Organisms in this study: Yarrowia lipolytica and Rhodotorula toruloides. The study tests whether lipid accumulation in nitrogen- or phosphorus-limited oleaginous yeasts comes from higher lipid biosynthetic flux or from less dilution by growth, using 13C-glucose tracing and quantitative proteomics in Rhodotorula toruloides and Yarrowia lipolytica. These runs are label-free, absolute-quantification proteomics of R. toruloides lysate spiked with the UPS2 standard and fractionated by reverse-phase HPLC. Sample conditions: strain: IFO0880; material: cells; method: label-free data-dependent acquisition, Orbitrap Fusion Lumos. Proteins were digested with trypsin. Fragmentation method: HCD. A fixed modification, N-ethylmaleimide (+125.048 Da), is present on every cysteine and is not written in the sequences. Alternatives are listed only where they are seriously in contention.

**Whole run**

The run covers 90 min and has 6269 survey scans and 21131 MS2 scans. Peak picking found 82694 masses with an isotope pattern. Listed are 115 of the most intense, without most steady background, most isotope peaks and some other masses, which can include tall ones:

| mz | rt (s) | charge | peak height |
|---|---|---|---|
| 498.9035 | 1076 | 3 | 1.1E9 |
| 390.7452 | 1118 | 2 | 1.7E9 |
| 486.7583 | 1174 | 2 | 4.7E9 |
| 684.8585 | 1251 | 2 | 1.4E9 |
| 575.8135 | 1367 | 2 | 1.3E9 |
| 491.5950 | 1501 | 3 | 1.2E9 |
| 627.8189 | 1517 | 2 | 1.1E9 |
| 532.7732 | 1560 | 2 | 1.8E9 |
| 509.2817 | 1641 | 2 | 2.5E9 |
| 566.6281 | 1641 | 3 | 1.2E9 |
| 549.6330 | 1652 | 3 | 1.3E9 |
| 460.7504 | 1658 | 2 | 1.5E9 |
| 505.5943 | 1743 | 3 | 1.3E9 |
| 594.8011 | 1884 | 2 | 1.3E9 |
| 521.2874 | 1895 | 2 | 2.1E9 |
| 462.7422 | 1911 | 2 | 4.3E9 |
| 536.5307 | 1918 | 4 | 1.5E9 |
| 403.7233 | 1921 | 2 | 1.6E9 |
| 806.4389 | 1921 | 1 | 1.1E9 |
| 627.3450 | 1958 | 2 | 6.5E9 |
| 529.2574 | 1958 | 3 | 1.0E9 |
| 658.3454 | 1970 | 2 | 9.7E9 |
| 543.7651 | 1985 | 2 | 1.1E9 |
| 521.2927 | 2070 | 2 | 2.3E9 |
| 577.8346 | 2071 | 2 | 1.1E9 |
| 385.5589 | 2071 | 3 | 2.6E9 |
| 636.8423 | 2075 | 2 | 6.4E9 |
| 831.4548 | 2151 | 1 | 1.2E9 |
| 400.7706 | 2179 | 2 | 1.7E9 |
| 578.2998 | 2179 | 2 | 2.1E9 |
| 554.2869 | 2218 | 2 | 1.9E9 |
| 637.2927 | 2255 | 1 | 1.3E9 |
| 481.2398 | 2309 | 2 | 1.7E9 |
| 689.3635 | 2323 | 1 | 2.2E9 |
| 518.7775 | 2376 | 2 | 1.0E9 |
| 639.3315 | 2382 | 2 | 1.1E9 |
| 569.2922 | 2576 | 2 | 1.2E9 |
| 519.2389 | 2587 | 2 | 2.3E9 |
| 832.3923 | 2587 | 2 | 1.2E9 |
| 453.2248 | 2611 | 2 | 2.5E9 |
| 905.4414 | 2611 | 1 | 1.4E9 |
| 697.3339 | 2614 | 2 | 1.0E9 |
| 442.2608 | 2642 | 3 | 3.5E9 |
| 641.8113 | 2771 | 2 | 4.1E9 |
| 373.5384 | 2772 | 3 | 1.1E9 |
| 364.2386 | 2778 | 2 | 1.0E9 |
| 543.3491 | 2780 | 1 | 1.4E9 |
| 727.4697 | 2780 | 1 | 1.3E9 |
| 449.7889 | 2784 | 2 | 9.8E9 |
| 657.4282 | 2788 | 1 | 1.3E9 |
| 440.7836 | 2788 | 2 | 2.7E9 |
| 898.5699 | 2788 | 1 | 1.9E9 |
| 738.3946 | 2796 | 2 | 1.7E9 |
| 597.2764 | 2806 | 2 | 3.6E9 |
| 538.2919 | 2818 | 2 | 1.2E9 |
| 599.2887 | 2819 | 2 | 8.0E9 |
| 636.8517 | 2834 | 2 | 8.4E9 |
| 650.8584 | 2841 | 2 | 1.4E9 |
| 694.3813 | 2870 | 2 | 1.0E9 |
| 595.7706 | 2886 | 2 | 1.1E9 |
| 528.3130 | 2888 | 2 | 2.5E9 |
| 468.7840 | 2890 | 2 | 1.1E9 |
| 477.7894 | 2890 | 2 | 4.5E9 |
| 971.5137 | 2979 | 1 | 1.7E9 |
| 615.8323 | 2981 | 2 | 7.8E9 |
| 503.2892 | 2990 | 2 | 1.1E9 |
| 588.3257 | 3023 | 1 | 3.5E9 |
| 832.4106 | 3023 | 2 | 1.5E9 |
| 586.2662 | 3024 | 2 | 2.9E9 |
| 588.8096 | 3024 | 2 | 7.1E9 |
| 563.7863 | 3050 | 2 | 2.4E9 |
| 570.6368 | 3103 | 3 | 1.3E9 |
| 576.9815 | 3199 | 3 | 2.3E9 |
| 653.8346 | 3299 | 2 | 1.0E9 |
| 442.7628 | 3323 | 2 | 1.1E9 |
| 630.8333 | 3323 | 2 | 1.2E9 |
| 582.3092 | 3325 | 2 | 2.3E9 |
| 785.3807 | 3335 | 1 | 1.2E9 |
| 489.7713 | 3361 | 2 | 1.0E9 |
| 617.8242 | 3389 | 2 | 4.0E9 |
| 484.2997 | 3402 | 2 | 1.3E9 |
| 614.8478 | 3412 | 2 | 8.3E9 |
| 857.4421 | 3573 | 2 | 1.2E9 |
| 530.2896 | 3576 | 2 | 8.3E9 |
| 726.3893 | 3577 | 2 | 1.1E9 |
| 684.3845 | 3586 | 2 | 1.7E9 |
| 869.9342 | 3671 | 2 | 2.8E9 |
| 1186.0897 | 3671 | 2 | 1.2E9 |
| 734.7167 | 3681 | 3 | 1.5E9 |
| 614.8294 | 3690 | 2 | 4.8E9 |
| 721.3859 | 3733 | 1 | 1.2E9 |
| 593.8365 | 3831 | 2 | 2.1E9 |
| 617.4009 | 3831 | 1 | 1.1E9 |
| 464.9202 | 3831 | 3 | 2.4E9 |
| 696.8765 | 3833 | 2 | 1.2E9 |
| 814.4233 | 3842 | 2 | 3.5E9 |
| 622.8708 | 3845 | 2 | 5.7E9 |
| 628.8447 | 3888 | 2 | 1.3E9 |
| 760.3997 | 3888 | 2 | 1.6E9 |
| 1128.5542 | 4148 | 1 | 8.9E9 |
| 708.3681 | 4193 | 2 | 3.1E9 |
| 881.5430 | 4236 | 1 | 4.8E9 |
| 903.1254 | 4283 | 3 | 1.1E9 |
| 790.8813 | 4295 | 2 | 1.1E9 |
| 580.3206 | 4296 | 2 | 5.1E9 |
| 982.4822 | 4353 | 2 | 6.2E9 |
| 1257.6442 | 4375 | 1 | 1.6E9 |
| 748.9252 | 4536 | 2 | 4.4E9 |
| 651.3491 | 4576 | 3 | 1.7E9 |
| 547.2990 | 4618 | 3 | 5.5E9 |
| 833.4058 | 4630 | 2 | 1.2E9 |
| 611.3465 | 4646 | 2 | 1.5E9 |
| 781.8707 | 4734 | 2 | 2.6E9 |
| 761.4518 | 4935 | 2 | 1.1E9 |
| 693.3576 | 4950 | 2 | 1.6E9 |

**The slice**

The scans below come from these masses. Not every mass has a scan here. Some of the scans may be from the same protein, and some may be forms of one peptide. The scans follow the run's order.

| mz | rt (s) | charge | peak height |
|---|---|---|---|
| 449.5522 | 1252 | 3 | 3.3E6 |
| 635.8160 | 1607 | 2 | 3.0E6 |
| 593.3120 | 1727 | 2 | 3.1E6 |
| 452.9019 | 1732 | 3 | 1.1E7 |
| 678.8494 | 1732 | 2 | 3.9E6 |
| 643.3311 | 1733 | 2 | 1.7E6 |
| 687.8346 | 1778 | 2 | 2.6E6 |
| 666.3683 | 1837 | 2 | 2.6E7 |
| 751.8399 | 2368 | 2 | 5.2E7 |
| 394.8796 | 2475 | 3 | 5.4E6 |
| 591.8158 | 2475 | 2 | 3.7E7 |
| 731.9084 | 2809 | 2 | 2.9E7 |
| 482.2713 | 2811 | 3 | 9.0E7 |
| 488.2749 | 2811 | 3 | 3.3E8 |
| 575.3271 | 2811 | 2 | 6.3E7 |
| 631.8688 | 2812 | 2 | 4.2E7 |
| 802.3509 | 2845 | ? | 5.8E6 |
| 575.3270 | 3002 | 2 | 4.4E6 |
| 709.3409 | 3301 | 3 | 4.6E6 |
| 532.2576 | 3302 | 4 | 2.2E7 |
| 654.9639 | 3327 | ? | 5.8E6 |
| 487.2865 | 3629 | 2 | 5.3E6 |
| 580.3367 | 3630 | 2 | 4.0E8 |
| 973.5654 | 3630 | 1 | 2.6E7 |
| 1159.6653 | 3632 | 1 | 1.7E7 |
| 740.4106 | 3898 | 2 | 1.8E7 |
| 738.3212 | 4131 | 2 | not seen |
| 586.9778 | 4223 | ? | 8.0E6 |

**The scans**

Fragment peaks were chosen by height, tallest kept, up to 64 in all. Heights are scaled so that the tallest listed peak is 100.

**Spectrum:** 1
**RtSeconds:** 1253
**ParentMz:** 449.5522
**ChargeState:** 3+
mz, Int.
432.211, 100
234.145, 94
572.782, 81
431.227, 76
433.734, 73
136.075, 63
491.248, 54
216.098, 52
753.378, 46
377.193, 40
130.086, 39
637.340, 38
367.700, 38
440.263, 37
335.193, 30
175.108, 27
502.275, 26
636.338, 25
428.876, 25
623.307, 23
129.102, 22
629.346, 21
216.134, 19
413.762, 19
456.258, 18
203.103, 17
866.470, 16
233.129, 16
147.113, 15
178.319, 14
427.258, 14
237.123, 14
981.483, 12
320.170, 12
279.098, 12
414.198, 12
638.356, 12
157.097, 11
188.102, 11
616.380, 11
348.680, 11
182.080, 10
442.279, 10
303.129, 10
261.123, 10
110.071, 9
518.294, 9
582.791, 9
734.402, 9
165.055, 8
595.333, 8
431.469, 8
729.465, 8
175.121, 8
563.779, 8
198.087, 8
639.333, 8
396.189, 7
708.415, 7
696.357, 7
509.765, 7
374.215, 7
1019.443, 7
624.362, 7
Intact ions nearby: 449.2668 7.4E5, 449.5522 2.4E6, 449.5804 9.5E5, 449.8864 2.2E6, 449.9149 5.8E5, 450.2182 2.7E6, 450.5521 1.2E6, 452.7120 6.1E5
Top hit: TTYDLGGHQQAR [99%]
From: Small COPII coat GTPase SAR1 (Rt10032_c09g3971, A0A511KKG3)
Ion assignments:
175.121 y1
374.215 y3
502.275 y4
639.333 y5
320.170 y5(2+)
696.357 y6
348.680 y6(2+)
753.378 y7
377.193 y7(2+)
866.470 y8
433.734 y8(2+)
981.483 y9
491.248 y9(2+)
572.782 y10(2+)
623.307 y11(2+)
203.103 b2
563.779 y10-H2O(2+)
175.108 a2
110.071 immonium H
136.075 immonium Y

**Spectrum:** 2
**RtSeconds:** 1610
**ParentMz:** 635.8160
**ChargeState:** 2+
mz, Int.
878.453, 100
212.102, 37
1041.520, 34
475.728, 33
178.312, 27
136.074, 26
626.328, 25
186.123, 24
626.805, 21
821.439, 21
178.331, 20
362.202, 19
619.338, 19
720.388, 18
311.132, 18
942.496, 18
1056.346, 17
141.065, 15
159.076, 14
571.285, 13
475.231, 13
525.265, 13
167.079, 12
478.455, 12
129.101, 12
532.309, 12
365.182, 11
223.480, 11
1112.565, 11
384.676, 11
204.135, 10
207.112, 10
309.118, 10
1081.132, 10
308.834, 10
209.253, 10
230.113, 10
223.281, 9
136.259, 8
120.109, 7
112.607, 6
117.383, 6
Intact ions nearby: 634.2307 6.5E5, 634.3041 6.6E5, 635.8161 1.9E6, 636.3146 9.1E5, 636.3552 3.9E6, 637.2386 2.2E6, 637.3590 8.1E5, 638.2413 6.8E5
Top hit: GTAYGTTSGISAGK [99%]
From: Uncharacterized protein (AAT19DRAFT_15244, A0A2T0A6Q3)
Ion assignments:
204.135 y2
362.202 y4
532.309 y6
619.338 y7
720.388 y8
821.439 y9
878.453 y10
1041.520 y11
1112.565 y12
159.076 b2
230.113 b3
129.101 y1-H2O
186.123 y2-H2O
141.065 b2-H2O
212.102 b3-H2O
626.805 parent-H2O(2+)
136.074 immonium Y

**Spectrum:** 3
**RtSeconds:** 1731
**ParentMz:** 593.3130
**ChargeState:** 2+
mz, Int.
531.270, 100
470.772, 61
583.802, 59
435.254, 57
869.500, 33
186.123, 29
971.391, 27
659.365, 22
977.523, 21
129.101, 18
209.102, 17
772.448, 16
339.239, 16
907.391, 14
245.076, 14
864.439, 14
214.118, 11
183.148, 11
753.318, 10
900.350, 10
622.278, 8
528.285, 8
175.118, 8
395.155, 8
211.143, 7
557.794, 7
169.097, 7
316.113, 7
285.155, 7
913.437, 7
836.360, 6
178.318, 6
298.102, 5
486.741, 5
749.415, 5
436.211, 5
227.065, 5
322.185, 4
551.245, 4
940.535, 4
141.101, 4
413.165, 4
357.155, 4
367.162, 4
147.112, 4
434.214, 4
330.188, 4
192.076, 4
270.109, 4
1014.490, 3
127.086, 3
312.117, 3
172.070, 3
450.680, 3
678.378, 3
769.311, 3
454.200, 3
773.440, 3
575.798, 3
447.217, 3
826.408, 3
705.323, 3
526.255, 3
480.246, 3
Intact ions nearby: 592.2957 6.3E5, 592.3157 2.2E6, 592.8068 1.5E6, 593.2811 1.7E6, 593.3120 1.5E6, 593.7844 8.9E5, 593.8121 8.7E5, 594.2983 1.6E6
Top hit: EDAPLKPGMAR isolated at M+1 [90%]
From: Nucleolar protein 16 (FGENESH: predicted gene_4.180, A0A0K3CCA9)
Ion assignments:
175.118 y1
434.214 y4
531.270 y5
659.365 y6
330.188 y6(2+)
772.448 y7
869.500 y8
435.254 y8(2+)
940.535 y9
470.772 y9(2+)
528.285 y10(2+)
245.076 b2
316.113 b3
413.165 b4
526.255 b5
227.065 b2-H2O
298.102 b3-H2O
395.155 b4-H2O
583.802 parent-H2O(2+)
141.101 int(AP-CO)
169.097 int(AP)
183.148 int(PL-CO)
211.143 int(PL)
339.239 int(PLK)
357.155 int(PGMA)

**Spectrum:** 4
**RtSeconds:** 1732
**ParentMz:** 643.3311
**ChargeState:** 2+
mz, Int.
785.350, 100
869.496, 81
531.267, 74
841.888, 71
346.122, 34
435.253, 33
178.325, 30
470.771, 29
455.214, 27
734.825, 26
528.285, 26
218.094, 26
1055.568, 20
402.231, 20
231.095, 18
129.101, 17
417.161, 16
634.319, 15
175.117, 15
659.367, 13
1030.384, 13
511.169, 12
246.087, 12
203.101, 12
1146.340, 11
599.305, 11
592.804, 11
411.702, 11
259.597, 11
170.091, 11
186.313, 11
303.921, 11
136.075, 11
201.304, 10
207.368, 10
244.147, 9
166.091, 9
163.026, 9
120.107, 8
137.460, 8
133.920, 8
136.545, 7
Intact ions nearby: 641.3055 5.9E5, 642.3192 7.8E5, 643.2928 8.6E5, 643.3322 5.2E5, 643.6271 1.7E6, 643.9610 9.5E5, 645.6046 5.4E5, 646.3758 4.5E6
Top hit: TEDAPLKPGMAR [99%]
From: Nucleolar protein 16 (FGENESH: predicted gene_4.180, A0A0K3CCA9)
Ion assignments:
175.117 y1
531.267 y5
659.367 y6
869.496 y8
435.253 y8(2+)
470.771 y9(2+)
1055.568 y10
528.285 y10(2+)
592.804 y11(2+)
231.095 b2
346.122 b3
417.161 b4
203.101 a2
634.319 parent-H2O(2+)

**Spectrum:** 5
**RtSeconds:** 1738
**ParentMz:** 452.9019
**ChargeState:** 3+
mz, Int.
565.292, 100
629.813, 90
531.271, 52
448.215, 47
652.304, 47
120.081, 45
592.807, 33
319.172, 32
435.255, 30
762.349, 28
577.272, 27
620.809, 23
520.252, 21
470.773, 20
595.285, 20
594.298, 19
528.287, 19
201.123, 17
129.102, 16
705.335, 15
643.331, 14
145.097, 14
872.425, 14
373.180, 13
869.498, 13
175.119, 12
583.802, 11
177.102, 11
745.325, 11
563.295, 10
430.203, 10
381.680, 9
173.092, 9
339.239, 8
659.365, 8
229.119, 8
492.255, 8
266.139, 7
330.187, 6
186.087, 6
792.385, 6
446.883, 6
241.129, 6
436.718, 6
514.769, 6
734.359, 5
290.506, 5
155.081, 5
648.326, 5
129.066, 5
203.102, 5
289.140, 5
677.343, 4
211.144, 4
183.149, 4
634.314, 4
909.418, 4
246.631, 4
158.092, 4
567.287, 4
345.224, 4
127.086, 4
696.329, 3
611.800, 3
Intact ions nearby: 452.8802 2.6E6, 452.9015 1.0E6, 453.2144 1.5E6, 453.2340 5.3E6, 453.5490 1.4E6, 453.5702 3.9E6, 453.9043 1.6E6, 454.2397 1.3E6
Relative to scan 4, the neutral mass is about 71.04 Da heavier. The two peak together, so the shorter may have broken off the longer in the ion source. Shared peaks include scan 4's y1, y5, y6, y8, y8(2+), y9(2+), y10(2+) and y11(2+).
Top hit: ATEDAPLKPGMAR [99%]
From: Nucleolar protein 16 (FGENESH: predicted gene_4.180, A0A0K3CCA9)
Ion assignments:
175.119 y1
531.271 y5
266.139 y5(2+)
659.365 y6
330.187 y6(2+)
869.498 y8
435.255 y8(2+)
470.773 y9(2+)
528.287 y10(2+)
592.807 y11(2+)
643.331 y12(2+)
173.092 b2
158.092 y1-NH3
583.802 y11-H2O(2+)
155.081 b2-H2O
145.097 a2
339.239 int(PLK)
Probable co-eluting peptide: RESFGQGFEGSR, charge 3, m/z 452.88; its peaks: y3 319.172, b3 373.180, y4 448.215, b4 520.252, b5 577.272, y5 595.285, y6 652.304, b6 705.335, b7 762.349, b8 909.418

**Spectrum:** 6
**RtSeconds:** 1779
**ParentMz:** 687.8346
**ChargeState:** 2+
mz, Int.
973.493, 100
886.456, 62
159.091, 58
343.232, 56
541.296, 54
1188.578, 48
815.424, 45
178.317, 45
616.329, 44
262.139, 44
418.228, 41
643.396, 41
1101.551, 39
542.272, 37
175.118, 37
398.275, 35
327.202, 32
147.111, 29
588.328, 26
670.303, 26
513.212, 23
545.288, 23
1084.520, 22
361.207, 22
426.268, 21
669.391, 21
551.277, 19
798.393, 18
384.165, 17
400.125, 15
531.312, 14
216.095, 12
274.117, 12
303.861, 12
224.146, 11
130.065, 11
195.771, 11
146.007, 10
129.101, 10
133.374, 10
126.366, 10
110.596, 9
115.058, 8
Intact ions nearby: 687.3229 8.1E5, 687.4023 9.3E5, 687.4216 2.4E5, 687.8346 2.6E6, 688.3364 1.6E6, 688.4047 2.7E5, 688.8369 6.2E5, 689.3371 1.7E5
Top hit: WSQSAQAASDPVK [99%]
From: Uncharacterized protein (FGENESH: predicted gene_12.129, A0A0K3CMA9)
Ion assignments:
147.111 y1
343.232 y3
545.288 y5
616.329 y6
815.424 y8
886.456 y9
973.493 y10
1101.551 y11
551.277 y11(2+)
1188.578 y12
274.117 b2
129.101 y1-H2O
798.393 y8-NH3
1084.520 y11-NH3
542.272 y11-H2O(2+)
384.165 b3-H2O
216.095 int(SQ)
159.091 immonium W

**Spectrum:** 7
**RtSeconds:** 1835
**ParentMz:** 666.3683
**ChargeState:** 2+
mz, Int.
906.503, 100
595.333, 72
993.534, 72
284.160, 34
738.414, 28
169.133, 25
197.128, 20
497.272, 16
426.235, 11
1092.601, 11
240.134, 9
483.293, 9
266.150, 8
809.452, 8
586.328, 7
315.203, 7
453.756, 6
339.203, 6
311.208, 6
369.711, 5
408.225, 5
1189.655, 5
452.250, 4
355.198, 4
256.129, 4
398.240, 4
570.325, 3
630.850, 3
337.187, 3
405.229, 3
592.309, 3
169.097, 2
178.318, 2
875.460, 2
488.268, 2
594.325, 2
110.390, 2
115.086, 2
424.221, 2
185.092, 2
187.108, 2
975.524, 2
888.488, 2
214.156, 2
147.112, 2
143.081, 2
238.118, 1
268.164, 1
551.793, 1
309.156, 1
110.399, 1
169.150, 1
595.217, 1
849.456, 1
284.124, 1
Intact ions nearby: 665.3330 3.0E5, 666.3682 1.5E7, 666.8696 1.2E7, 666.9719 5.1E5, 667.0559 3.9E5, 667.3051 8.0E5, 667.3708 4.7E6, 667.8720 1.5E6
Top hit: AAPVSPAPASPAPAK [99%]
From: BY PROTMAP: gi|342319919|gb|EGU11864.1| Pre-mRNA-processing ATP-dependent RNA helicase PRP5 [Rhodotorula glutinis ATCC 204091] (FGENESH: predicted gene_2.226, A0A0K3CDE0)
Ion assignments:
147.112 y1
315.203 y3
483.293 y5
570.325 y6
738.414 y8
369.711 y8(2+)
809.452 y9
405.229 y9(2+)
906.503 y10
453.756 y10(2+)
993.534 y11
497.272 y11(2+)
1092.601 y12
1189.655 y13
595.333 y13(2+)
630.850 y14(2+)
143.081 b2
240.134 b3
339.203 b4
426.235 b5
594.325 b7
888.488 y10-H2O
975.524 y11-H2O
488.268 y11-H2O(2+)
586.328 y13-H2O(2+)
408.225 b5-H2O
115.086 a2
311.208 a4
398.240 a5
169.097 int(AP)
169.133 int(PV-CO)
185.092 int(SP)
187.108 int(VS)
197.128 int(PV)
238.118 int(SPA-H2O)
256.129 int(SPA)
266.150 int(PAP)
268.164 int(APV)
284.160 int(PVS)
337.187 int(PAPA)
355.198 int(APVS)
424.221 int(PAPAS)
452.250 int(PVSPA)

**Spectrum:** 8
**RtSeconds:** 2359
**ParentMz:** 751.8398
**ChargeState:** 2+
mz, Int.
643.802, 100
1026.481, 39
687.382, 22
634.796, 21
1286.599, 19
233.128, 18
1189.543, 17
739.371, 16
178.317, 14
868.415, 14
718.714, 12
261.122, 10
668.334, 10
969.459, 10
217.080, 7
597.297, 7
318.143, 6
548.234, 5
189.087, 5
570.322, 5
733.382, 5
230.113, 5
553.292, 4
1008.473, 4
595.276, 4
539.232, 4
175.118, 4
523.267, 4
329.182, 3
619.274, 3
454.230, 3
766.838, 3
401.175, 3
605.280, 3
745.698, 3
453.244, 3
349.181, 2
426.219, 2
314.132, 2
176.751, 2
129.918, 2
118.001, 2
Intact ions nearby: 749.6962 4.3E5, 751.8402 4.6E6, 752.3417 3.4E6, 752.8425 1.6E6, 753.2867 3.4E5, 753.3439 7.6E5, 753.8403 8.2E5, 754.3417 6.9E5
Top hit: SEPYGTEAATFSSR [99%]
From: BY PROTMAP: gi|472586165|gb|EMS23693.1| transcription factor (Snd1/p100) [Rhodosporidium toruloides NP11] gi|647397749|emb|CDR40985.1| RHTO0S05e10352g1_1 [Rhodosporidium toruloides] (FGENESH: predicted gene_12.290, A0A0K3CKV6)
Ion assignments:
175.118 y1
349.181 y3
597.297 y5
668.334 y6
739.371 y7
868.415 y8
969.459 y9
1026.481 y10
1189.543 y11
595.276 y11(2+)
1286.599 y12
643.802 y12(2+)
217.080 b2
314.132 b3
1008.473 y10-H2O
634.796 y12-H2O(2+)
189.087 a2
233.128 int(PY-CO)
261.122 int(PY)
318.143 int(PYG)
548.234 int(PYGTE)
619.274 int(PYGTEA)

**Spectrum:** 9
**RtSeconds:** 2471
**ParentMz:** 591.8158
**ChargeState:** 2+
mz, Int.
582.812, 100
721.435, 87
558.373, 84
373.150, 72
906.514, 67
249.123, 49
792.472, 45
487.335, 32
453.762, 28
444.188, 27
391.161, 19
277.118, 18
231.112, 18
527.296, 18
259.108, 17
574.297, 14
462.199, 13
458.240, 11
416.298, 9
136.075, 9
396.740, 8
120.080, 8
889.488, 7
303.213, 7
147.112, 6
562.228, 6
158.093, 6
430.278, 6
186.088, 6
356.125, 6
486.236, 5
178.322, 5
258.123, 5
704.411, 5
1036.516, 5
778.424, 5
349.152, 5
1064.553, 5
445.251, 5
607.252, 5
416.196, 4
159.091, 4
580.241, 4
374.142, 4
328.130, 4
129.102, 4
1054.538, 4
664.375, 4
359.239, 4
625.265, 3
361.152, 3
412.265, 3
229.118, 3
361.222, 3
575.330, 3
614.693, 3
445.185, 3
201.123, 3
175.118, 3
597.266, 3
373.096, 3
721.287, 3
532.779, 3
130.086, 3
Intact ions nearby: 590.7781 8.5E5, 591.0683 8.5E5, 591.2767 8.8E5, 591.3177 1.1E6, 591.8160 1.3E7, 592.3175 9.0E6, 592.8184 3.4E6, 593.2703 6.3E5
Top hit: EFNAYAALRK [99%]
From: BY PROTMAP: gi|472587440|gb|EMS24939.1| 60S ribosomal protein l13 [Rhodosporidium toruloides NP11] (FGENESH: predicted gene_2.717, A0A0K3CAL3)
Ion assignments:
147.112 y1
303.213 y2
416.298 y3
487.335 y4
558.373 y5
721.435 y6
361.222 y6(2+)
792.472 y7
396.740 y7(2+)
906.514 y8
453.762 y8(2+)
527.296 y9(2+)
277.118 b2
391.161 b3
462.199 b4
625.265 b5
1036.516 b9
129.102 y1-H2O
130.086 y1-NH3
704.411 y6-NH3
889.488 y8-NH3
445.251 y8-NH3(2+)
259.108 b2-H2O
373.150 b3-H2O
444.188 b4-H2O
607.252 b5-H2O
249.123 a2
597.266 a5
582.812 parent-H2O(2+)
158.093 int(NA-CO)
186.088 int(NA)
349.152 int(NAY)
412.265 int(AALR)
120.080 immonium F
136.075 immonium Y

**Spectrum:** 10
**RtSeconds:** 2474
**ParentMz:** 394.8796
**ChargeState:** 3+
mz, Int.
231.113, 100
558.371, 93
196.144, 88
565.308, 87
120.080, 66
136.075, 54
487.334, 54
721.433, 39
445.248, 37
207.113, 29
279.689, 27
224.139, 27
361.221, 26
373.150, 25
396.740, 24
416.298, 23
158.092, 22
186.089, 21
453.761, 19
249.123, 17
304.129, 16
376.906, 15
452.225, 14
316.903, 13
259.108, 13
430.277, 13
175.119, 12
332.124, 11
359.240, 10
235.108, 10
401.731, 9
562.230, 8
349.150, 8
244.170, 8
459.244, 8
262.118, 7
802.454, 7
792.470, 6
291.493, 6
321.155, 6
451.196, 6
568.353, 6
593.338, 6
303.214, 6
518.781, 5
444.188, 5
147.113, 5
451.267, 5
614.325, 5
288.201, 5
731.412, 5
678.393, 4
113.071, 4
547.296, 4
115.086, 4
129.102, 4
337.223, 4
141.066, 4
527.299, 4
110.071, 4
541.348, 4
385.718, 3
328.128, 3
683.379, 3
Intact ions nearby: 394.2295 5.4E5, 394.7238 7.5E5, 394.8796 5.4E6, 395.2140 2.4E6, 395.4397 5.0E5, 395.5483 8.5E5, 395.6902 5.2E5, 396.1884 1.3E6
The same neutral mass as scan 9, in a different charge state and at about the same time. Shared peaks include that scan's y4, y5, y6, y6(2+), y7, y7(2+), y8(2+) and y9(2+).
Top hit: EFNAYAALRK [99%]
From: BY PROTMAP: gi|472587440|gb|EMS24939.1| 60S ribosomal protein l13 [Rhodosporidium toruloides NP11] (FGENESH: predicted gene_2.717, A0A0K3CAL3)
Ion assignments:
147.113 y1
303.214 y2
416.298 y3
487.334 y4
244.170 y4(2+)
558.371 y5
279.689 y5(2+)
721.433 y6
361.221 y6(2+)
792.470 y7
396.740 y7(2+)
453.761 y8(2+)
527.299 y9(2+)
129.102 y1-H2O
541.348 y5-NH3
445.248 y8-NH3(2+)
518.781 y9-NH3(2+)
259.108 b2-H2O
373.150 b3-H2O
444.188 b4-H2O
249.123 a2
207.113 int(AY-CO)
235.108 int(AY)
262.118 int(FN)
349.150 int(NAY)
120.080 immonium F
136.075 immonium Y

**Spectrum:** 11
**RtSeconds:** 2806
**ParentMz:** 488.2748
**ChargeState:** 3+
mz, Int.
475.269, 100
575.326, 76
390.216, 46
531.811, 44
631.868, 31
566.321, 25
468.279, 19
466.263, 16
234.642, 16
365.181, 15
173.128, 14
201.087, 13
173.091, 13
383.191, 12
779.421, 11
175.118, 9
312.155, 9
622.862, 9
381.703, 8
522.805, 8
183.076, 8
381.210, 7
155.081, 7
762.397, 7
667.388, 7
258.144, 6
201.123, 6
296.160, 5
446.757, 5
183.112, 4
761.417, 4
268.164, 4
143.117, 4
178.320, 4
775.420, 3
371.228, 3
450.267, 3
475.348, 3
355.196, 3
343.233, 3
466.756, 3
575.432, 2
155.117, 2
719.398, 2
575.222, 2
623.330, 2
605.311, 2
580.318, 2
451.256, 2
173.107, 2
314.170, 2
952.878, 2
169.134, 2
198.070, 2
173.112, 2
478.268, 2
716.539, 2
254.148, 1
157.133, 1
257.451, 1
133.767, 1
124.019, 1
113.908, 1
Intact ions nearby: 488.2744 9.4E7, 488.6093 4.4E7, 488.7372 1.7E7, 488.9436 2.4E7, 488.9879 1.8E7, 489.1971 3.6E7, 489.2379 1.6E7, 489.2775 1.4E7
Top hit: EALSIGIPVDHRR [99%]
From: BY PROTMAP: gi|472587440|gb|EMS24939.1| 60S ribosomal protein l13 [Rhodosporidium toruloides NP11] (FGENESH: predicted gene_2.717, A0A0K3CAL3)
Ion assignments:
175.118 y1
468.279 y3
234.642 y3(2+)
779.421 y6
390.216 y6(2+)
446.757 y7(2+)
475.269 y8(2+)
531.811 y9(2+)
575.326 y10(2+)
631.868 y11(2+)
667.388 y12(2+)
201.087 b2
314.170 b3
450.267 y3-H2O
451.256 y3-NH3
761.417 y6-H2O
762.397 y6-NH3
381.210 y6-H2O(2+)
381.703 y6-NH3(2+)
466.263 y8-H2O(2+)
466.756 y8-NH3(2+)
522.805 y9-H2O(2+)
566.321 y10-H2O(2+)
622.862 y11-H2O(2+)
183.076 b2-H2O
296.160 b3-H2O
383.191 b4-H2O
173.091 a2
173.128 int(LS-CO)
183.112 int(LS-H2O)
201.123 int(LS)
258.144 int(SIG)
268.164 int(GIP)
312.155 int(PVD)
371.228 int(LSIG)
605.311 int(PVDHR)

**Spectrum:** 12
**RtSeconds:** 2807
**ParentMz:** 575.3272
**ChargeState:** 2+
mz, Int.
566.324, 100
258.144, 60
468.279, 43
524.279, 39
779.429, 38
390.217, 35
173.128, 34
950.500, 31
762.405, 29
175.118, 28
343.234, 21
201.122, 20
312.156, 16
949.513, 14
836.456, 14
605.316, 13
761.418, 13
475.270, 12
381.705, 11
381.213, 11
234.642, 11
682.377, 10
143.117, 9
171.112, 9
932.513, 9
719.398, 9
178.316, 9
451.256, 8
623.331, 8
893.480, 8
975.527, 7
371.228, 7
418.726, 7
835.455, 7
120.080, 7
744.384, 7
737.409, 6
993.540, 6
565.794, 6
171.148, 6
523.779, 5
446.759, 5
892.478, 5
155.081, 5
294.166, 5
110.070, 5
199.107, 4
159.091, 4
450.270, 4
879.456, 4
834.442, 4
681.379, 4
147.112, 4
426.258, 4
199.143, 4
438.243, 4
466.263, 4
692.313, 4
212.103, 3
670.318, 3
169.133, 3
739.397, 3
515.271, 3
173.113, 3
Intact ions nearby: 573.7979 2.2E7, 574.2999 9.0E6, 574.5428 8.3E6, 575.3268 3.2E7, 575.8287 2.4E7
Relative to scan 11, the neutral mass is about 313.16 Da lighter. The two peak together, so the shorter may have broken off the longer in the ion source. The peaks in common include scan 11's y1, y6, y6(2+), y7(2+) and y8(2+).
Top hit: SIGIPVDHRR [99%]
From: BY PROTMAP: gi|472587440|gb|EMS24939.1| 60S ribosomal protein l13 [Rhodosporidium toruloides NP11] (FGENESH: predicted gene_2.717, A0A0K3CAL3)
Ion assignments:
175.118 y1
779.429 y6
390.217 y6(2+)
446.759 y7(2+)
475.270 y8(2+)
201.122 b2
258.144 b3
371.228 b4
468.279 b5
682.377 b7
975.527 b9
451.256 y3-NH3
761.418 y6-H2O
762.405 y6-NH3
381.213 y6-H2O(2+)
381.705 y6-NH3(2+)
438.243 y7-NH3(2+)
932.513 y8-NH3
466.263 y8-H2O(2+)
450.270 b5-H2O
173.128 a2
343.234 a4
566.324 parent-H2O(2+)
143.117 int(IG-CO)
171.112 int(IG)
294.166 int(HR)
312.156 int(PVD)
605.316 int(PVDHR)
110.070 immonium H

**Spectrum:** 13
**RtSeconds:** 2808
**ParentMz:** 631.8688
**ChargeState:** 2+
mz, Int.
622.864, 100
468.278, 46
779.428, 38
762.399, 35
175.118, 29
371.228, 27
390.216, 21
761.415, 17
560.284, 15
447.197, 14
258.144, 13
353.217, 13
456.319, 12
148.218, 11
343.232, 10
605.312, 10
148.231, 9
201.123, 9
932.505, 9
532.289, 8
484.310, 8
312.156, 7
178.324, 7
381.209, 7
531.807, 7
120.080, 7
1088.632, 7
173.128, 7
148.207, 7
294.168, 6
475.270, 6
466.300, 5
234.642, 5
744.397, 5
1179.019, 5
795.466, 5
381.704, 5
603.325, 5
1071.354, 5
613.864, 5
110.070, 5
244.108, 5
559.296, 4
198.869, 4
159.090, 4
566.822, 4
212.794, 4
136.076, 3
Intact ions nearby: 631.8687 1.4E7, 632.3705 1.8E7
Relative to scan 12, this peptide measures about 113.08 Da heavier. The two peak together, so the shorter may have broken off the longer in the ion source. Recurring here: scan 12's y1, y6, y6(2+) and y8(2+). Shifted by that mass: that scan's b3 to 371.228 (b4 here), b4 to 484.310 (b5 here), b7 to 795.466 (b8 here), b9 to 1088.632 (b10 here).
Top hit: LSIGIPVDHRR [99%]
From: BY PROTMAP: gi|472587440|gb|EMS24939.1| 60S ribosomal protein l13 [Rhodosporidium toruloides NP11] (FGENESH: predicted gene_2.717, A0A0K3CAL3)
Ion assignments:
175.118 y1
468.278 y3
779.428 y6
390.216 y6(2+)
475.270 y8(2+)
531.807 y9(2+)
201.123 b2
371.228 b4
484.310 b5
795.466 b8
932.505 b9
1088.632 b10
761.415 y6-H2O
762.399 y6-NH3
381.209 y6-H2O(2+)
381.704 y6-NH3(2+)
566.822 y10-NH3(2+)
353.217 b4-H2O
466.300 b5-H2O
173.128 a2
343.232 a4
456.319 a5
622.864 parent-H2O(2+)
258.144 int(SIG)
294.168 int(HR)
312.156 int(PVD)
605.312 int(PVDHR)
110.070 immonium H

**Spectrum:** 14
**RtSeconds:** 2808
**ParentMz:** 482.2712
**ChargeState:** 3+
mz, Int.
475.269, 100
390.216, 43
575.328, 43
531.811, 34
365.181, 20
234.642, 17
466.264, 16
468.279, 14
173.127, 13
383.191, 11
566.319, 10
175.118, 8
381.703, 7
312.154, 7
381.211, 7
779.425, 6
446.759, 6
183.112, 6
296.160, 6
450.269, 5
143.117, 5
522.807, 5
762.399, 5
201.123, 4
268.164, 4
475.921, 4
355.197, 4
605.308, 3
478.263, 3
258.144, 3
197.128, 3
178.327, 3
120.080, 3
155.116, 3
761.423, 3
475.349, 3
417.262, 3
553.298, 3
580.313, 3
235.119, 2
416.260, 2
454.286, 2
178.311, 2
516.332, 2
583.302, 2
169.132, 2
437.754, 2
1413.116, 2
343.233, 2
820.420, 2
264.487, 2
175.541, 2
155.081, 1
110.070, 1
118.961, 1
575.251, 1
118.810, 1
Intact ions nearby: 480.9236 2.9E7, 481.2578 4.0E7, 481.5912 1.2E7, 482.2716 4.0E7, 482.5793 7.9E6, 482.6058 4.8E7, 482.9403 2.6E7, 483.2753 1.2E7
Compared with scan 11, the neutral mass is about 18.01 Da lighter. Recurring here: scan 11's y3, y3(2+), y6, y6(2+), y7(2+), y8(2+), y9(2+) and y10(2+). Moved by the same mass: scan 11's b3 to 296.160.
Top hit: [-18.0106]-EALSIGIPVDHRR [75%]
From: BY PROTMAP: gi|472587440|gb|EMS24939.1| 60S ribosomal protein l13 [Rhodosporidium toruloides NP11] (FGENESH: predicted gene_2.717, A0A0K3CAL3), if the peptide is right
Ion assignments:
175.118 y1
468.279 y3
234.642 y3(2+)
583.302 y4
779.425 y6
390.216 y6(2+)
446.759 y7(2+)
475.269 y8(2+)
531.811 y9(2+)
575.328 y10(2+)
296.160 b3
383.191 b4
553.298 b6
450.269 y3-H2O
761.423 y6-H2O
762.399 y6-NH3
381.211 y6-H2O(2+)
381.703 y6-NH3(2+)
437.754 y7-H2O(2+)
466.264 y8-H2O(2+)
522.807 y9-H2O(2+)
566.319 y10-H2O(2+)
365.181 b4-H2O
478.263 b5-H2O
155.081 a2
268.164 a3
355.197 a4
169.132 int(PV-CO)
173.127 int(LS-CO)
183.112 int(LS-H2O)
197.128 int(PV)
201.123 int(LS)
258.144 int(SIG)
312.154 int(PVD)
110.070 immonium H

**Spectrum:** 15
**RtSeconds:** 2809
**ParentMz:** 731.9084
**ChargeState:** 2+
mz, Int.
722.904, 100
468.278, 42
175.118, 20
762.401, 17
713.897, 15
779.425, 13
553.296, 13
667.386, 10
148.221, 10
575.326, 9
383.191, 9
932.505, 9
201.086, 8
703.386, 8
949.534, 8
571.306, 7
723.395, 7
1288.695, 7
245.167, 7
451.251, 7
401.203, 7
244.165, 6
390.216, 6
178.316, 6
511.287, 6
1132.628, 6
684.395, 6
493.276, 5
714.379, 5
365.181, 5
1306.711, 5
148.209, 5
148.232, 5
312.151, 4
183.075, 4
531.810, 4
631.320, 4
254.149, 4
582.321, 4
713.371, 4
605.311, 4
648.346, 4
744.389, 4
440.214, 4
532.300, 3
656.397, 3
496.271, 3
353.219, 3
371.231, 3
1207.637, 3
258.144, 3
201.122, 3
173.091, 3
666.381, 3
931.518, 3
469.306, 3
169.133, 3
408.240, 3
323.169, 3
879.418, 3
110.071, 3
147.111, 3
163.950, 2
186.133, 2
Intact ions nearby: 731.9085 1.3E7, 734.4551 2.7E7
Same neutral mass as scan 11, at another charge and at about the same time. Shared peaks include scan 11's b2, y1, y3, y6, y6(2+), y9(2+), y10(2+) and y12(2+).
Top hit: EALSIGIPVDHRR [99%]
From: BY PROTMAP: gi|472587440|gb|EMS24939.1| 60S ribosomal protein l13 [Rhodosporidium toruloides NP11] (FGENESH: predicted gene_2.717, A0A0K3CAL3)
Ion assignments:
175.118 y1
468.278 y3
779.425 y6
390.216 y6(2+)
949.534 y8
531.810 y9(2+)
575.326 y10(2+)
667.386 y12(2+)
201.086 b2
401.203 b4
571.306 b6
684.395 b7
1288.695 b12
451.251 y3-NH3
762.401 y6-NH3
931.518 y8-H2O
932.505 y8-NH3
1132.628 y10-NH3
183.075 b2-H2O
383.191 b4-H2O
496.271 b5-H2O
553.296 b6-H2O
666.381 b7-H2O
173.091 a2
656.397 a7
722.904 parent-H2O(2+)
723.395 parent-NH3(2+)
201.122 int(LS)
258.144 int(SIG)
605.311 int(PVDHR)
110.071 immonium H

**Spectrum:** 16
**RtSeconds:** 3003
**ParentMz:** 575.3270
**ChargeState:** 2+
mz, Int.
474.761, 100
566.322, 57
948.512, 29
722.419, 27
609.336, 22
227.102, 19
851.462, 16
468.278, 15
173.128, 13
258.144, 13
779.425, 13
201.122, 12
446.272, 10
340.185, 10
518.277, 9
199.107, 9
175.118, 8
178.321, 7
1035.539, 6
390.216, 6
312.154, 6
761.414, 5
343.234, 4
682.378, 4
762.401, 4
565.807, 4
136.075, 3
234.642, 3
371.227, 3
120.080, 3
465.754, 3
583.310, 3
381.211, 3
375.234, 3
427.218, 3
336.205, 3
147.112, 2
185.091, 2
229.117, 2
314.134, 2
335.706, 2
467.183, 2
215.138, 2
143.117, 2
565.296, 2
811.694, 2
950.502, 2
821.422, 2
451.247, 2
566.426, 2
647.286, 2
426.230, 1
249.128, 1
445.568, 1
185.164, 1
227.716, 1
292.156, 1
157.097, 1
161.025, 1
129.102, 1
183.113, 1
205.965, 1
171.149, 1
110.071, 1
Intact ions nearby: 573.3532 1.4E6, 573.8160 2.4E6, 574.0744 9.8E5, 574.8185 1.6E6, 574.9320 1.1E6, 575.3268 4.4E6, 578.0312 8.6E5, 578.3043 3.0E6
The same precursor as scan 12, but 3 min later. Shared peaks include scan 12's b2, b3, b4, b5, b7, y1, y6 and y6(2+).
Top hit: SIGIPVDHRR [99%]
From: BY PROTMAP: gi|472587440|gb|EMS24939.1| 60S ribosomal protein l13 [Rhodosporidium toruloides NP11] (FGENESH: predicted gene_2.717, A0A0K3CAL3)
Ion assignments:
175.118 y1
583.310 y4
779.425 y6
390.216 y6(2+)
201.122 b2
258.144 b3
371.227 b4
468.278 b5
682.378 b7
451.247 y3-NH3
565.296 y4-H2O
761.414 y6-H2O
762.401 y6-NH3
381.211 y6-H2O(2+)
183.113 b2-H2O
173.128 a2
343.234 a4
566.322 parent-H2O(2+)
312.154 int(PVD)
110.071 immonium H

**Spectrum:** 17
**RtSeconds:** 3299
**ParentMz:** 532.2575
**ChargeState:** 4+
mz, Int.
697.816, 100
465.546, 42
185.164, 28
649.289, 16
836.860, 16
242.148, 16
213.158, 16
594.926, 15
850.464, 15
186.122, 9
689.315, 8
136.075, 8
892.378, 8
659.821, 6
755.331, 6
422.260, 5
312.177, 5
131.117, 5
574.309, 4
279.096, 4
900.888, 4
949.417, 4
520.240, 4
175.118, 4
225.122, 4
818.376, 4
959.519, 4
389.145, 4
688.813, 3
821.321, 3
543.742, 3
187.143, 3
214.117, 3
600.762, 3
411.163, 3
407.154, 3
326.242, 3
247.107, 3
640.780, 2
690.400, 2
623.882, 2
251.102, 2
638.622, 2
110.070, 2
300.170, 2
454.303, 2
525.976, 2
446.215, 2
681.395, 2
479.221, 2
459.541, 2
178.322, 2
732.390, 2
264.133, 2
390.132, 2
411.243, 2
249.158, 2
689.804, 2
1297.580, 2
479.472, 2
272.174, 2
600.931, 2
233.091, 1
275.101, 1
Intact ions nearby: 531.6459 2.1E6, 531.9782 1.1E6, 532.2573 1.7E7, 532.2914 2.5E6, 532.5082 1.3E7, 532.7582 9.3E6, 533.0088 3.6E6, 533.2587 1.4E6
Top hit: LVIQYDPPNHMEDYVHR [99%]
From: BY PROTMAP: gi|342319919|gb|EGU11864.1| Pre-mRNA-processing ATP-dependent RNA helicase PRP5 [Rhodotorula glutinis ATCC 204091] (FGENESH: predicted gene_2.226, A0A0K3CDE0)
Ion assignments:
175.118 y1
312.177 y2
411.243 y3
574.309 y4
818.376 y6
949.417 y7
543.742 y8(2+)
600.762 y9(2+)
1297.580 y10
649.289 y10(2+)
697.816 y11(2+)
465.546 y11(3+)
755.331 y12(2+)
836.860 y13(2+)
900.888 y14(2+)
600.931 y14(3+)
638.622 y15(3+)
479.221 y15(4+)
213.158 b2
326.242 b3
454.303 b4
732.390 b6
640.780 y10-NH3(2+)
688.813 y11-H2O(2+)
892.378 y14-NH3(2+)
185.164 a2
242.148 int(IQ)
251.102 int(YD-CO)
279.096 int(YD)
407.154 int(QYD)
446.215 int(PPNH)
520.240 int(IQYD)
110.070 immonium H
136.075 immonium Y
479.472 y15(4+) 13C

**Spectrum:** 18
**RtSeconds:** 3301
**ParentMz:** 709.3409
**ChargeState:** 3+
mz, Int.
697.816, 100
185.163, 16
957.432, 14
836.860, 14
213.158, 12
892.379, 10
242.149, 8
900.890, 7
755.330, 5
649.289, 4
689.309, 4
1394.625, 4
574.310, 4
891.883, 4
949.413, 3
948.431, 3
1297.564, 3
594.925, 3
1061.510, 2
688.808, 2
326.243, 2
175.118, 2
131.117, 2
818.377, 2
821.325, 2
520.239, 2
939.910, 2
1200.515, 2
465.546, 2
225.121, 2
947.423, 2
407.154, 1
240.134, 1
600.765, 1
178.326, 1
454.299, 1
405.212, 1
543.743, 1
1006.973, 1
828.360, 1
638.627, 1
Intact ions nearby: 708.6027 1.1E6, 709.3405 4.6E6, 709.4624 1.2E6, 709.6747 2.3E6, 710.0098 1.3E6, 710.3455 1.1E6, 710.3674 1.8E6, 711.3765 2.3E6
Same neutral mass as scan 17, at another charge and at about the same time. Recurring here: that scan's y9(2+), y10, y10(2+), y11(2+), y12(2+), y13(2+), y14(2+) and y15(3+).
Top hit: LVIQYDPPNHMEDYVHR [99%]
From: BY PROTMAP: gi|342319919|gb|EGU11864.1| Pre-mRNA-processing ATP-dependent RNA helicase PRP5 [Rhodotorula glutinis ATCC 204091] (FGENESH: predicted gene_2.226, A0A0K3CDE0)
Ion assignments:
175.118 y1
574.310 y4
818.377 y6
949.413 y7
543.743 y8(2+)
1200.515 y9
600.765 y9(2+)
1297.564 y10
649.289 y10(2+)
1394.625 y11
697.816 y11(2+)
755.330 y12(2+)
836.860 y13(2+)
900.890 y14(2+)
957.432 y15(2+)
638.627 y15(3+)
1006.973 y16(2+)
213.158 b2
326.243 b3
454.299 b4
688.808 y11-H2O(2+)
689.309 y11-NH3(2+)
828.360 y13-NH3(2+)
891.883 y14-H2O(2+)
892.379 y14-NH3(2+)
948.431 y15-H2O(2+)
185.163 a2
242.149 int(IQ)
405.212 int(IQY)
407.154 int(QYD)
520.239 int(IQYD)

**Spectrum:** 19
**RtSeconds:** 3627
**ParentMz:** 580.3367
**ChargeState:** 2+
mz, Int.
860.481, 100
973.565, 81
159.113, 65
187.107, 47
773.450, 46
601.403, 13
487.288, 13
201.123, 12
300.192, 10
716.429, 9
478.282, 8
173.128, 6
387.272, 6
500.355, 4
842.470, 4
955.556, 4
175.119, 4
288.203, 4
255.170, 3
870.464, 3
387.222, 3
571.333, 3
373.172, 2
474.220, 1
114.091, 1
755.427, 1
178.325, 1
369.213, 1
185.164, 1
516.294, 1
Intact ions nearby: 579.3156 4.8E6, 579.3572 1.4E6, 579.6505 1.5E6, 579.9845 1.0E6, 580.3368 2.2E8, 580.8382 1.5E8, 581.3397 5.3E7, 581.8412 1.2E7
Top hit: SVLSGDTIVLR [99%]
From: BY PROTMAP: gi|472586165|gb|EMS23693.1| transcription factor (Snd1/p100) [Rhodosporidium toruloides NP11] gi|647397749|emb|CDR40985.1| RHTO0S05e10352g1_1 [Rhodosporidium toruloides] (FGENESH: predicted gene_12.290, A0A0K3CKV6)
Ion assignments:
175.119 y1
288.203 y2
387.272 y3
500.355 y4
601.403 y5
716.429 y6
773.450 y7
860.481 y8
973.565 y9
487.288 y9(2+)
187.107 b2
300.192 b3
387.222 b4
842.470 y8-H2O
955.556 y9-H2O
478.282 y9-H2O(2+)
369.213 b4-H2O
159.113 a2
571.333 parent-H2O(2+)
173.128 int(LS-CO)
201.123 int(LS)
373.172 int(LSGD)

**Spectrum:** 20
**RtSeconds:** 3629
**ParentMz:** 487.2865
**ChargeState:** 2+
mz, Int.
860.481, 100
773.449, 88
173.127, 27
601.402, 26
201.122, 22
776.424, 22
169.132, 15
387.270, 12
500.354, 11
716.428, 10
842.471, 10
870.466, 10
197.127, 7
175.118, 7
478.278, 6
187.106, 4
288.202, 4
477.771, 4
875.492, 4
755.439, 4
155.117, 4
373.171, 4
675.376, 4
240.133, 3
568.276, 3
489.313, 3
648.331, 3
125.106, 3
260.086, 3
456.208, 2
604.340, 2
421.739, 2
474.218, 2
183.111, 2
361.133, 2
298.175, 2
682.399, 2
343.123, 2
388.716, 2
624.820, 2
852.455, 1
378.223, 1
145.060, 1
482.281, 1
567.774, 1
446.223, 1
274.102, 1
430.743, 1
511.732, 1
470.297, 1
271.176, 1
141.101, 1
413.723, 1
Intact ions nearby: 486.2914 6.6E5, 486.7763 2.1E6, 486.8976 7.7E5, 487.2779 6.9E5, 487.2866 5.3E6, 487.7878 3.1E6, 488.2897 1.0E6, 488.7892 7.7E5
Relative to scan 19, this peptide measures about 186.10 Da lighter. The two peak together, so the shorter may have broken off the longer in the ion source. Recurring here: that scan's y1, y2, y3, y4, y5, y6, y7 and y8. Shifted by that mass: that scan's b4 to 201.122 (b2 here).
Top hit: LSGDTIVLR [99%]
From: BY PROTMAP: gi|472586165|gb|EMS23693.1| transcription factor (Snd1/p100) [Rhodosporidium toruloides NP11] gi|647397749|emb|CDR40985.1| RHTO0S05e10352g1_1 [Rhodosporidium toruloides] (FGENESH: predicted gene_12.290, A0A0K3CKV6)
Ion assignments:
175.118 y1
288.202 y2
387.270 y3
500.354 y4
601.402 y5
716.428 y6
773.449 y7
860.481 y8
430.743 y8(2+)
201.122 b2
373.171 b4
474.218 b5
271.176 y2-NH3
755.439 y7-H2O
378.223 y7-H2O(2+)
842.471 y8-H2O
421.739 y8-H2O(2+)
183.111 b2-H2O
240.133 b3-H2O
456.208 b5-H2O
173.127 a2
446.223 a5
478.278 parent-H2O(2+)
145.060 int(SG)
260.086 int(SGD)
274.102 int(GDT)
361.133 int(SGDT)

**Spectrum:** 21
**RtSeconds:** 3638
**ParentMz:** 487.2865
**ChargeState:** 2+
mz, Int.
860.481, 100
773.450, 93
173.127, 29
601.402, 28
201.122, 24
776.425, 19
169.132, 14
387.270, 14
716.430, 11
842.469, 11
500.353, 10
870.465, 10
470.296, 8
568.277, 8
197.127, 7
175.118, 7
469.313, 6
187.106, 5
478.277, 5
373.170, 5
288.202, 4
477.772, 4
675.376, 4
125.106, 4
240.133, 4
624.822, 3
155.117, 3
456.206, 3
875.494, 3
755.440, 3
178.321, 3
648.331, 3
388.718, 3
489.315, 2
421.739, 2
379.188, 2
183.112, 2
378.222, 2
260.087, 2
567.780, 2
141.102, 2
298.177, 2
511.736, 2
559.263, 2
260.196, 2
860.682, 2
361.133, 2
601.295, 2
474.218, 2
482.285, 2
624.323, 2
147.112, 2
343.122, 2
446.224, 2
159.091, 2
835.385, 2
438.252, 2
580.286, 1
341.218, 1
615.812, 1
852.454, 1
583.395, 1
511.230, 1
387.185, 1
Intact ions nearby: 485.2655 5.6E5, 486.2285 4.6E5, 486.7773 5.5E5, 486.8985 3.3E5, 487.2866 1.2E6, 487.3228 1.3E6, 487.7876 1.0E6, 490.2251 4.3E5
The same precursor as scan 20 and at about the same time. The peaks in common include scan 20's y1, y2, y3, y4, y5, y6, y7 and y8.
Top hit: LSGDTIVLR [99%]
From: BY PROTMAP: gi|472586165|gb|EMS23693.1| transcription factor (Snd1/p100) [Rhodosporidium toruloides NP11] gi|647397749|emb|CDR40985.1| RHTO0S05e10352g1_1 [Rhodosporidium toruloides] (FGENESH: predicted gene_12.290, A0A0K3CKV6)
Ion assignments:
175.118 y1
288.202 y2
387.270 y3
500.353 y4
601.402 y5
716.430 y6
773.450 y7
860.481 y8
201.122 b2
373.170 b4
474.218 b5
583.395 y5-H2O
755.440 y7-H2O
378.222 y7-H2O(2+)
842.469 y8-H2O
421.739 y8-H2O(2+)
183.112 b2-H2O
240.133 b3-H2O
456.206 b5-H2O
173.127 a2
446.224 a5
478.277 parent-H2O(2+)
260.087 int(SGD)
361.133 int(SGDT)
387.185 int(GDTI)

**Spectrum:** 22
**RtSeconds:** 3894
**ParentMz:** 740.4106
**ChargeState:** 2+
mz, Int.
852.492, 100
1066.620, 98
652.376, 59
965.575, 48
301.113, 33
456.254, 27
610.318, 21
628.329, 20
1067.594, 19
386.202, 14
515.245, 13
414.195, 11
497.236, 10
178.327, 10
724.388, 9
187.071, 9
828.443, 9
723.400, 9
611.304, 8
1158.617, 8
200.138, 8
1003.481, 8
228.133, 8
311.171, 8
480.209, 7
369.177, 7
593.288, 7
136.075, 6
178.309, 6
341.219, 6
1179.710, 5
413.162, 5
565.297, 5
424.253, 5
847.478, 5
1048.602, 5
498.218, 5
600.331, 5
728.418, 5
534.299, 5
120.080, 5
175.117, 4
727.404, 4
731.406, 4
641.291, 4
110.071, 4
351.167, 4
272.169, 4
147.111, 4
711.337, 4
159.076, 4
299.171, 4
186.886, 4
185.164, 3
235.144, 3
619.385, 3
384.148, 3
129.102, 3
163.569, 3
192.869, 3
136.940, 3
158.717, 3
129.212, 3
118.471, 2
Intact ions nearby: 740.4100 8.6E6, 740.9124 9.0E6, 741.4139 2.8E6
Top hit: GENITLISPVPSPR [99%]
From: Small nuclear ribonucleoprotein E (RHTO0S_01e07272g, A0A061AE28)
Ion assignments:
175.117 y1
272.169 y2
456.254 y4
652.376 y6
852.492 y8
965.575 y9
1066.620 y10
1179.710 y11
187.071 b2
301.113 b3
414.195 b4
515.245 b5
628.329 b6
828.443 b8
1048.602 y10-H2O
497.236 b5-H2O
498.218 b5-NH3
610.318 b6-H2O
611.304 b6-NH3
723.400 b7-H2O
724.388 b7-NH3
159.076 a2
386.202 a4
600.331 a6
731.406 parent-H2O(2+)
200.138 int(NI-CO)
228.133 int(NI)

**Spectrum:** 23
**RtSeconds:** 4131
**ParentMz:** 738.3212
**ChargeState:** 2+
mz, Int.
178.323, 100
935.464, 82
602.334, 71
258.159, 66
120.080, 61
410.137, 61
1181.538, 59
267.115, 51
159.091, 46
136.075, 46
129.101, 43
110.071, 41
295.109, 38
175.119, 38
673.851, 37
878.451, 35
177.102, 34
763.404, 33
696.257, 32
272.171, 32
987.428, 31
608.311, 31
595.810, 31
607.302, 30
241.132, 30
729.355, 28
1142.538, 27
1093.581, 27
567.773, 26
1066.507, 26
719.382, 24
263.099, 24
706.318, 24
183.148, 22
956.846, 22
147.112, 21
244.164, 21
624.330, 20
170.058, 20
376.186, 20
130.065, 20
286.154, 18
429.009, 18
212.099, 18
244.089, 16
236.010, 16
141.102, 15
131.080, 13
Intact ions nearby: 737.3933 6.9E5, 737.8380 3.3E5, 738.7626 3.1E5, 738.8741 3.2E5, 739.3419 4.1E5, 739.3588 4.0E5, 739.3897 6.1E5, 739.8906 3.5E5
Top hit: M[+15.9949]FDMGFEPQVMK [99%]
From: BY PROTMAP: gi|342319919|gb|EGU11864.1| Pre-mRNA-processing ATP-dependent RNA helicase PRP5 [Rhodotorula glutinis ATCC 204091] (FGENESH: predicted gene_2.226, A0A0K3CDE0)
Ion assignments:
147.112 y1
602.334 y5
878.451 y7
935.464 y8
1066.507 y9
1181.538 y10
295.109 b2
410.137 b3
129.101 y1-H2O
267.115 a2
706.318 parent-CH4SO(2+)
120.080 immonium F

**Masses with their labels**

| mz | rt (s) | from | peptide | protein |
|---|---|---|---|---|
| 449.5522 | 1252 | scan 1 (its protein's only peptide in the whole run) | TTYDLGGHQQAR | Small COPII coat GTPase SAR1 (A0A511KKG3) (rests on one peptide) |
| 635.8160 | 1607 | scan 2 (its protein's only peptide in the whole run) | GTAYGTTSGISAGK | Uncharacterized protein (A0A2T0A6Q3) (rests on one peptide) |
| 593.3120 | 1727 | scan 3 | EDAPLKPGMAR isolated at M+1 | Nucleolar protein 16 (A0A0K3CCA9) |
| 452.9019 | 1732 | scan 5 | ATEDAPLKPGMAR | Nucleolar protein 16 (A0A0K3CCA9) |
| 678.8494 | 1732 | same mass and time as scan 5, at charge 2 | ATEDAPLKPGMAR | Nucleolar protein 16 (A0A0K3CCA9) |
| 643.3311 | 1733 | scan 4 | TEDAPLKPGMAR | Nucleolar protein 16 (A0A0K3CCA9) |
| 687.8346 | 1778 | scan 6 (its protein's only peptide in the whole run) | WSQSAQAASDPVK | Uncharacterized protein (A0A0K3CMA9) (rests on one peptide) |
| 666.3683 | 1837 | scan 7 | AAPVSPAPASPAPAK | BY PROTMAP: gi|342319919|gb|EGU11864.1| Pre-mRNA-processing ATP-dependent RNA helicase PRP5 [Rhodotorula glutinis ATCC 204091] (A0A0K3CDE0) |
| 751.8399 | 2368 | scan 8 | SEPYGTEAATFSSR | BY PROTMAP: gi|472586165|gb|EMS23693.1| transcription factor (Snd1/p100) [Rhodosporidium toruloides NP11] gi|647397749|emb|CDR40985.1| RHTO0S05e10352g1_1 [Rhodosporidium toruloides] (A0A0K3CKV6) |
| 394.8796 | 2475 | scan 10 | EFNAYAALRK | BY PROTMAP: gi|472587440|gb|EMS24939.1| 60S ribosomal protein l13 [Rhodosporidium toruloides NP11] (A0A0K3CAL3) |
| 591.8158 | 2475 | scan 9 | EFNAYAALRK | BY PROTMAP: gi|472587440|gb|EMS24939.1| 60S ribosomal protein l13 [Rhodosporidium toruloides NP11] (A0A0K3CAL3) |
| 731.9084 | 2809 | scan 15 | EALSIGIPVDHRR | BY PROTMAP: gi|472587440|gb|EMS24939.1| 60S ribosomal protein l13 [Rhodosporidium toruloides NP11] (A0A0K3CAL3) |
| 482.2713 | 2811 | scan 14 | [-18.0106]-EALSIGIPVDHRR (uncertain) | BY PROTMAP: gi|472587440|gb|EMS24939.1| 60S ribosomal protein l13 [Rhodosporidium toruloides NP11] (A0A0K3CAL3), if the peptide is right |
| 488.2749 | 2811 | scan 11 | EALSIGIPVDHRR | BY PROTMAP: gi|472587440|gb|EMS24939.1| 60S ribosomal protein l13 [Rhodosporidium toruloides NP11] (A0A0K3CAL3) |
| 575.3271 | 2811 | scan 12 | SIGIPVDHRR | BY PROTMAP: gi|472587440|gb|EMS24939.1| 60S ribosomal protein l13 [Rhodosporidium toruloides NP11] (A0A0K3CAL3) |
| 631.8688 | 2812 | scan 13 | LSIGIPVDHRR | BY PROTMAP: gi|472587440|gb|EMS24939.1| 60S ribosomal protein l13 [Rhodosporidium toruloides NP11] (A0A0K3CAL3) |
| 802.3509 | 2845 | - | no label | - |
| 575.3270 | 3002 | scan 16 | SIGIPVDHRR | BY PROTMAP: gi|472587440|gb|EMS24939.1| 60S ribosomal protein l13 [Rhodosporidium toruloides NP11] (A0A0K3CAL3) |
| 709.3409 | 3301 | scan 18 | LVIQYDPPNHMEDYVHR | BY PROTMAP: gi|342319919|gb|EGU11864.1| Pre-mRNA-processing ATP-dependent RNA helicase PRP5 [Rhodotorula glutinis ATCC 204091] (A0A0K3CDE0) |
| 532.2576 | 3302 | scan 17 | LVIQYDPPNHMEDYVHR | BY PROTMAP: gi|342319919|gb|EGU11864.1| Pre-mRNA-processing ATP-dependent RNA helicase PRP5 [Rhodotorula glutinis ATCC 204091] (A0A0K3CDE0) |
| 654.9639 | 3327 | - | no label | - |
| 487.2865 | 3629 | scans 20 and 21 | LSGDTIVLR | BY PROTMAP: gi|472586165|gb|EMS23693.1| transcription factor (Snd1/p100) [Rhodosporidium toruloides NP11] gi|647397749|emb|CDR40985.1| RHTO0S05e10352g1_1 [Rhodosporidium toruloides] (A0A0K3CKV6) |
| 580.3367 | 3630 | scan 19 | SVLSGDTIVLR | BY PROTMAP: gi|472586165|gb|EMS23693.1| transcription factor (Snd1/p100) [Rhodosporidium toruloides NP11] gi|647397749|emb|CDR40985.1| RHTO0S05e10352g1_1 [Rhodosporidium toruloides] (A0A0K3CKV6) |
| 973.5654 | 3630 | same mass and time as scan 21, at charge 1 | LSGDTIVLR | BY PROTMAP: gi|472586165|gb|EMS23693.1| transcription factor (Snd1/p100) [Rhodosporidium toruloides NP11] gi|647397749|emb|CDR40985.1| RHTO0S05e10352g1_1 [Rhodosporidium toruloides] (A0A0K3CKV6) |
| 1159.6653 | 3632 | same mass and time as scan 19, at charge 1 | SVLSGDTIVLR | BY PROTMAP: gi|472586165|gb|EMS23693.1| transcription factor (Snd1/p100) [Rhodosporidium toruloides NP11] gi|647397749|emb|CDR40985.1| RHTO0S05e10352g1_1 [Rhodosporidium toruloides] (A0A0K3CKV6) |
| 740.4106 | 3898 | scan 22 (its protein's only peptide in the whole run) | GENITLISPVPSPR | Small nuclear ribonucleoprotein E (A0A061AE28) (rests on one peptide) |
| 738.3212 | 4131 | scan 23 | M[+15.9949]FDMGFEPQVMK | BY PROTMAP: gi|342319919|gb|EGU11864.1| Pre-mRNA-processing ATP-dependent RNA helicase PRP5 [Rhodotorula glutinis ATCC 204091] (A0A0K3CDE0) |
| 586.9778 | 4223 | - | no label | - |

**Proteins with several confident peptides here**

- Scans 3, 4 and 5: 3 peptides of Nucleolar protein 16 (FGENESH: predicted gene_4.180, A0A0K3CCA9). These scans cover residues 121-133 of its 313 residues.
- Scans 7, 17, 18 and 23: 3 peptides of BY PROTMAP: gi|342319919|gb|EGU11864.1| Pre-mRNA-processing ATP-dependent RNA helicase PRP5 [Rhodotorula glutinis ATCC 204091] (FGENESH: predicted gene_2.226, A0A0K3CDE0). These scans cover residues 275-289, 736-747 and 895-911 of its 1534 residues.
- Scans 8, 19, 20 and 21: 3 peptides of BY PROTMAP: gi|472586165|gb|EMS23693.1| transcription factor (Snd1/p100) [Rhodosporidium toruloides NP11] gi|647397749|emb|CDR40985.1| RHTO0S05e10352g1_1 [Rhodosporidium toruloides] (FGENESH: predicted gene_12.290, A0A0K3CKV6). These scans cover residues 16-26 and 591-604 of its 935 residues.
- Scans 9, 10, 11, 12, 13, 15 and 16: 4 peptides of BY PROTMAP: gi|472587440|gb|EMS24939.1| 60S ribosomal protein l13 [Rhodosporidium toruloides NP11] (FGENESH: predicted gene_2.717, A0A0K3CAL3). These scans cover residues 95-107 and 181-190 of its 217 residues. Scan 14 may belong here too.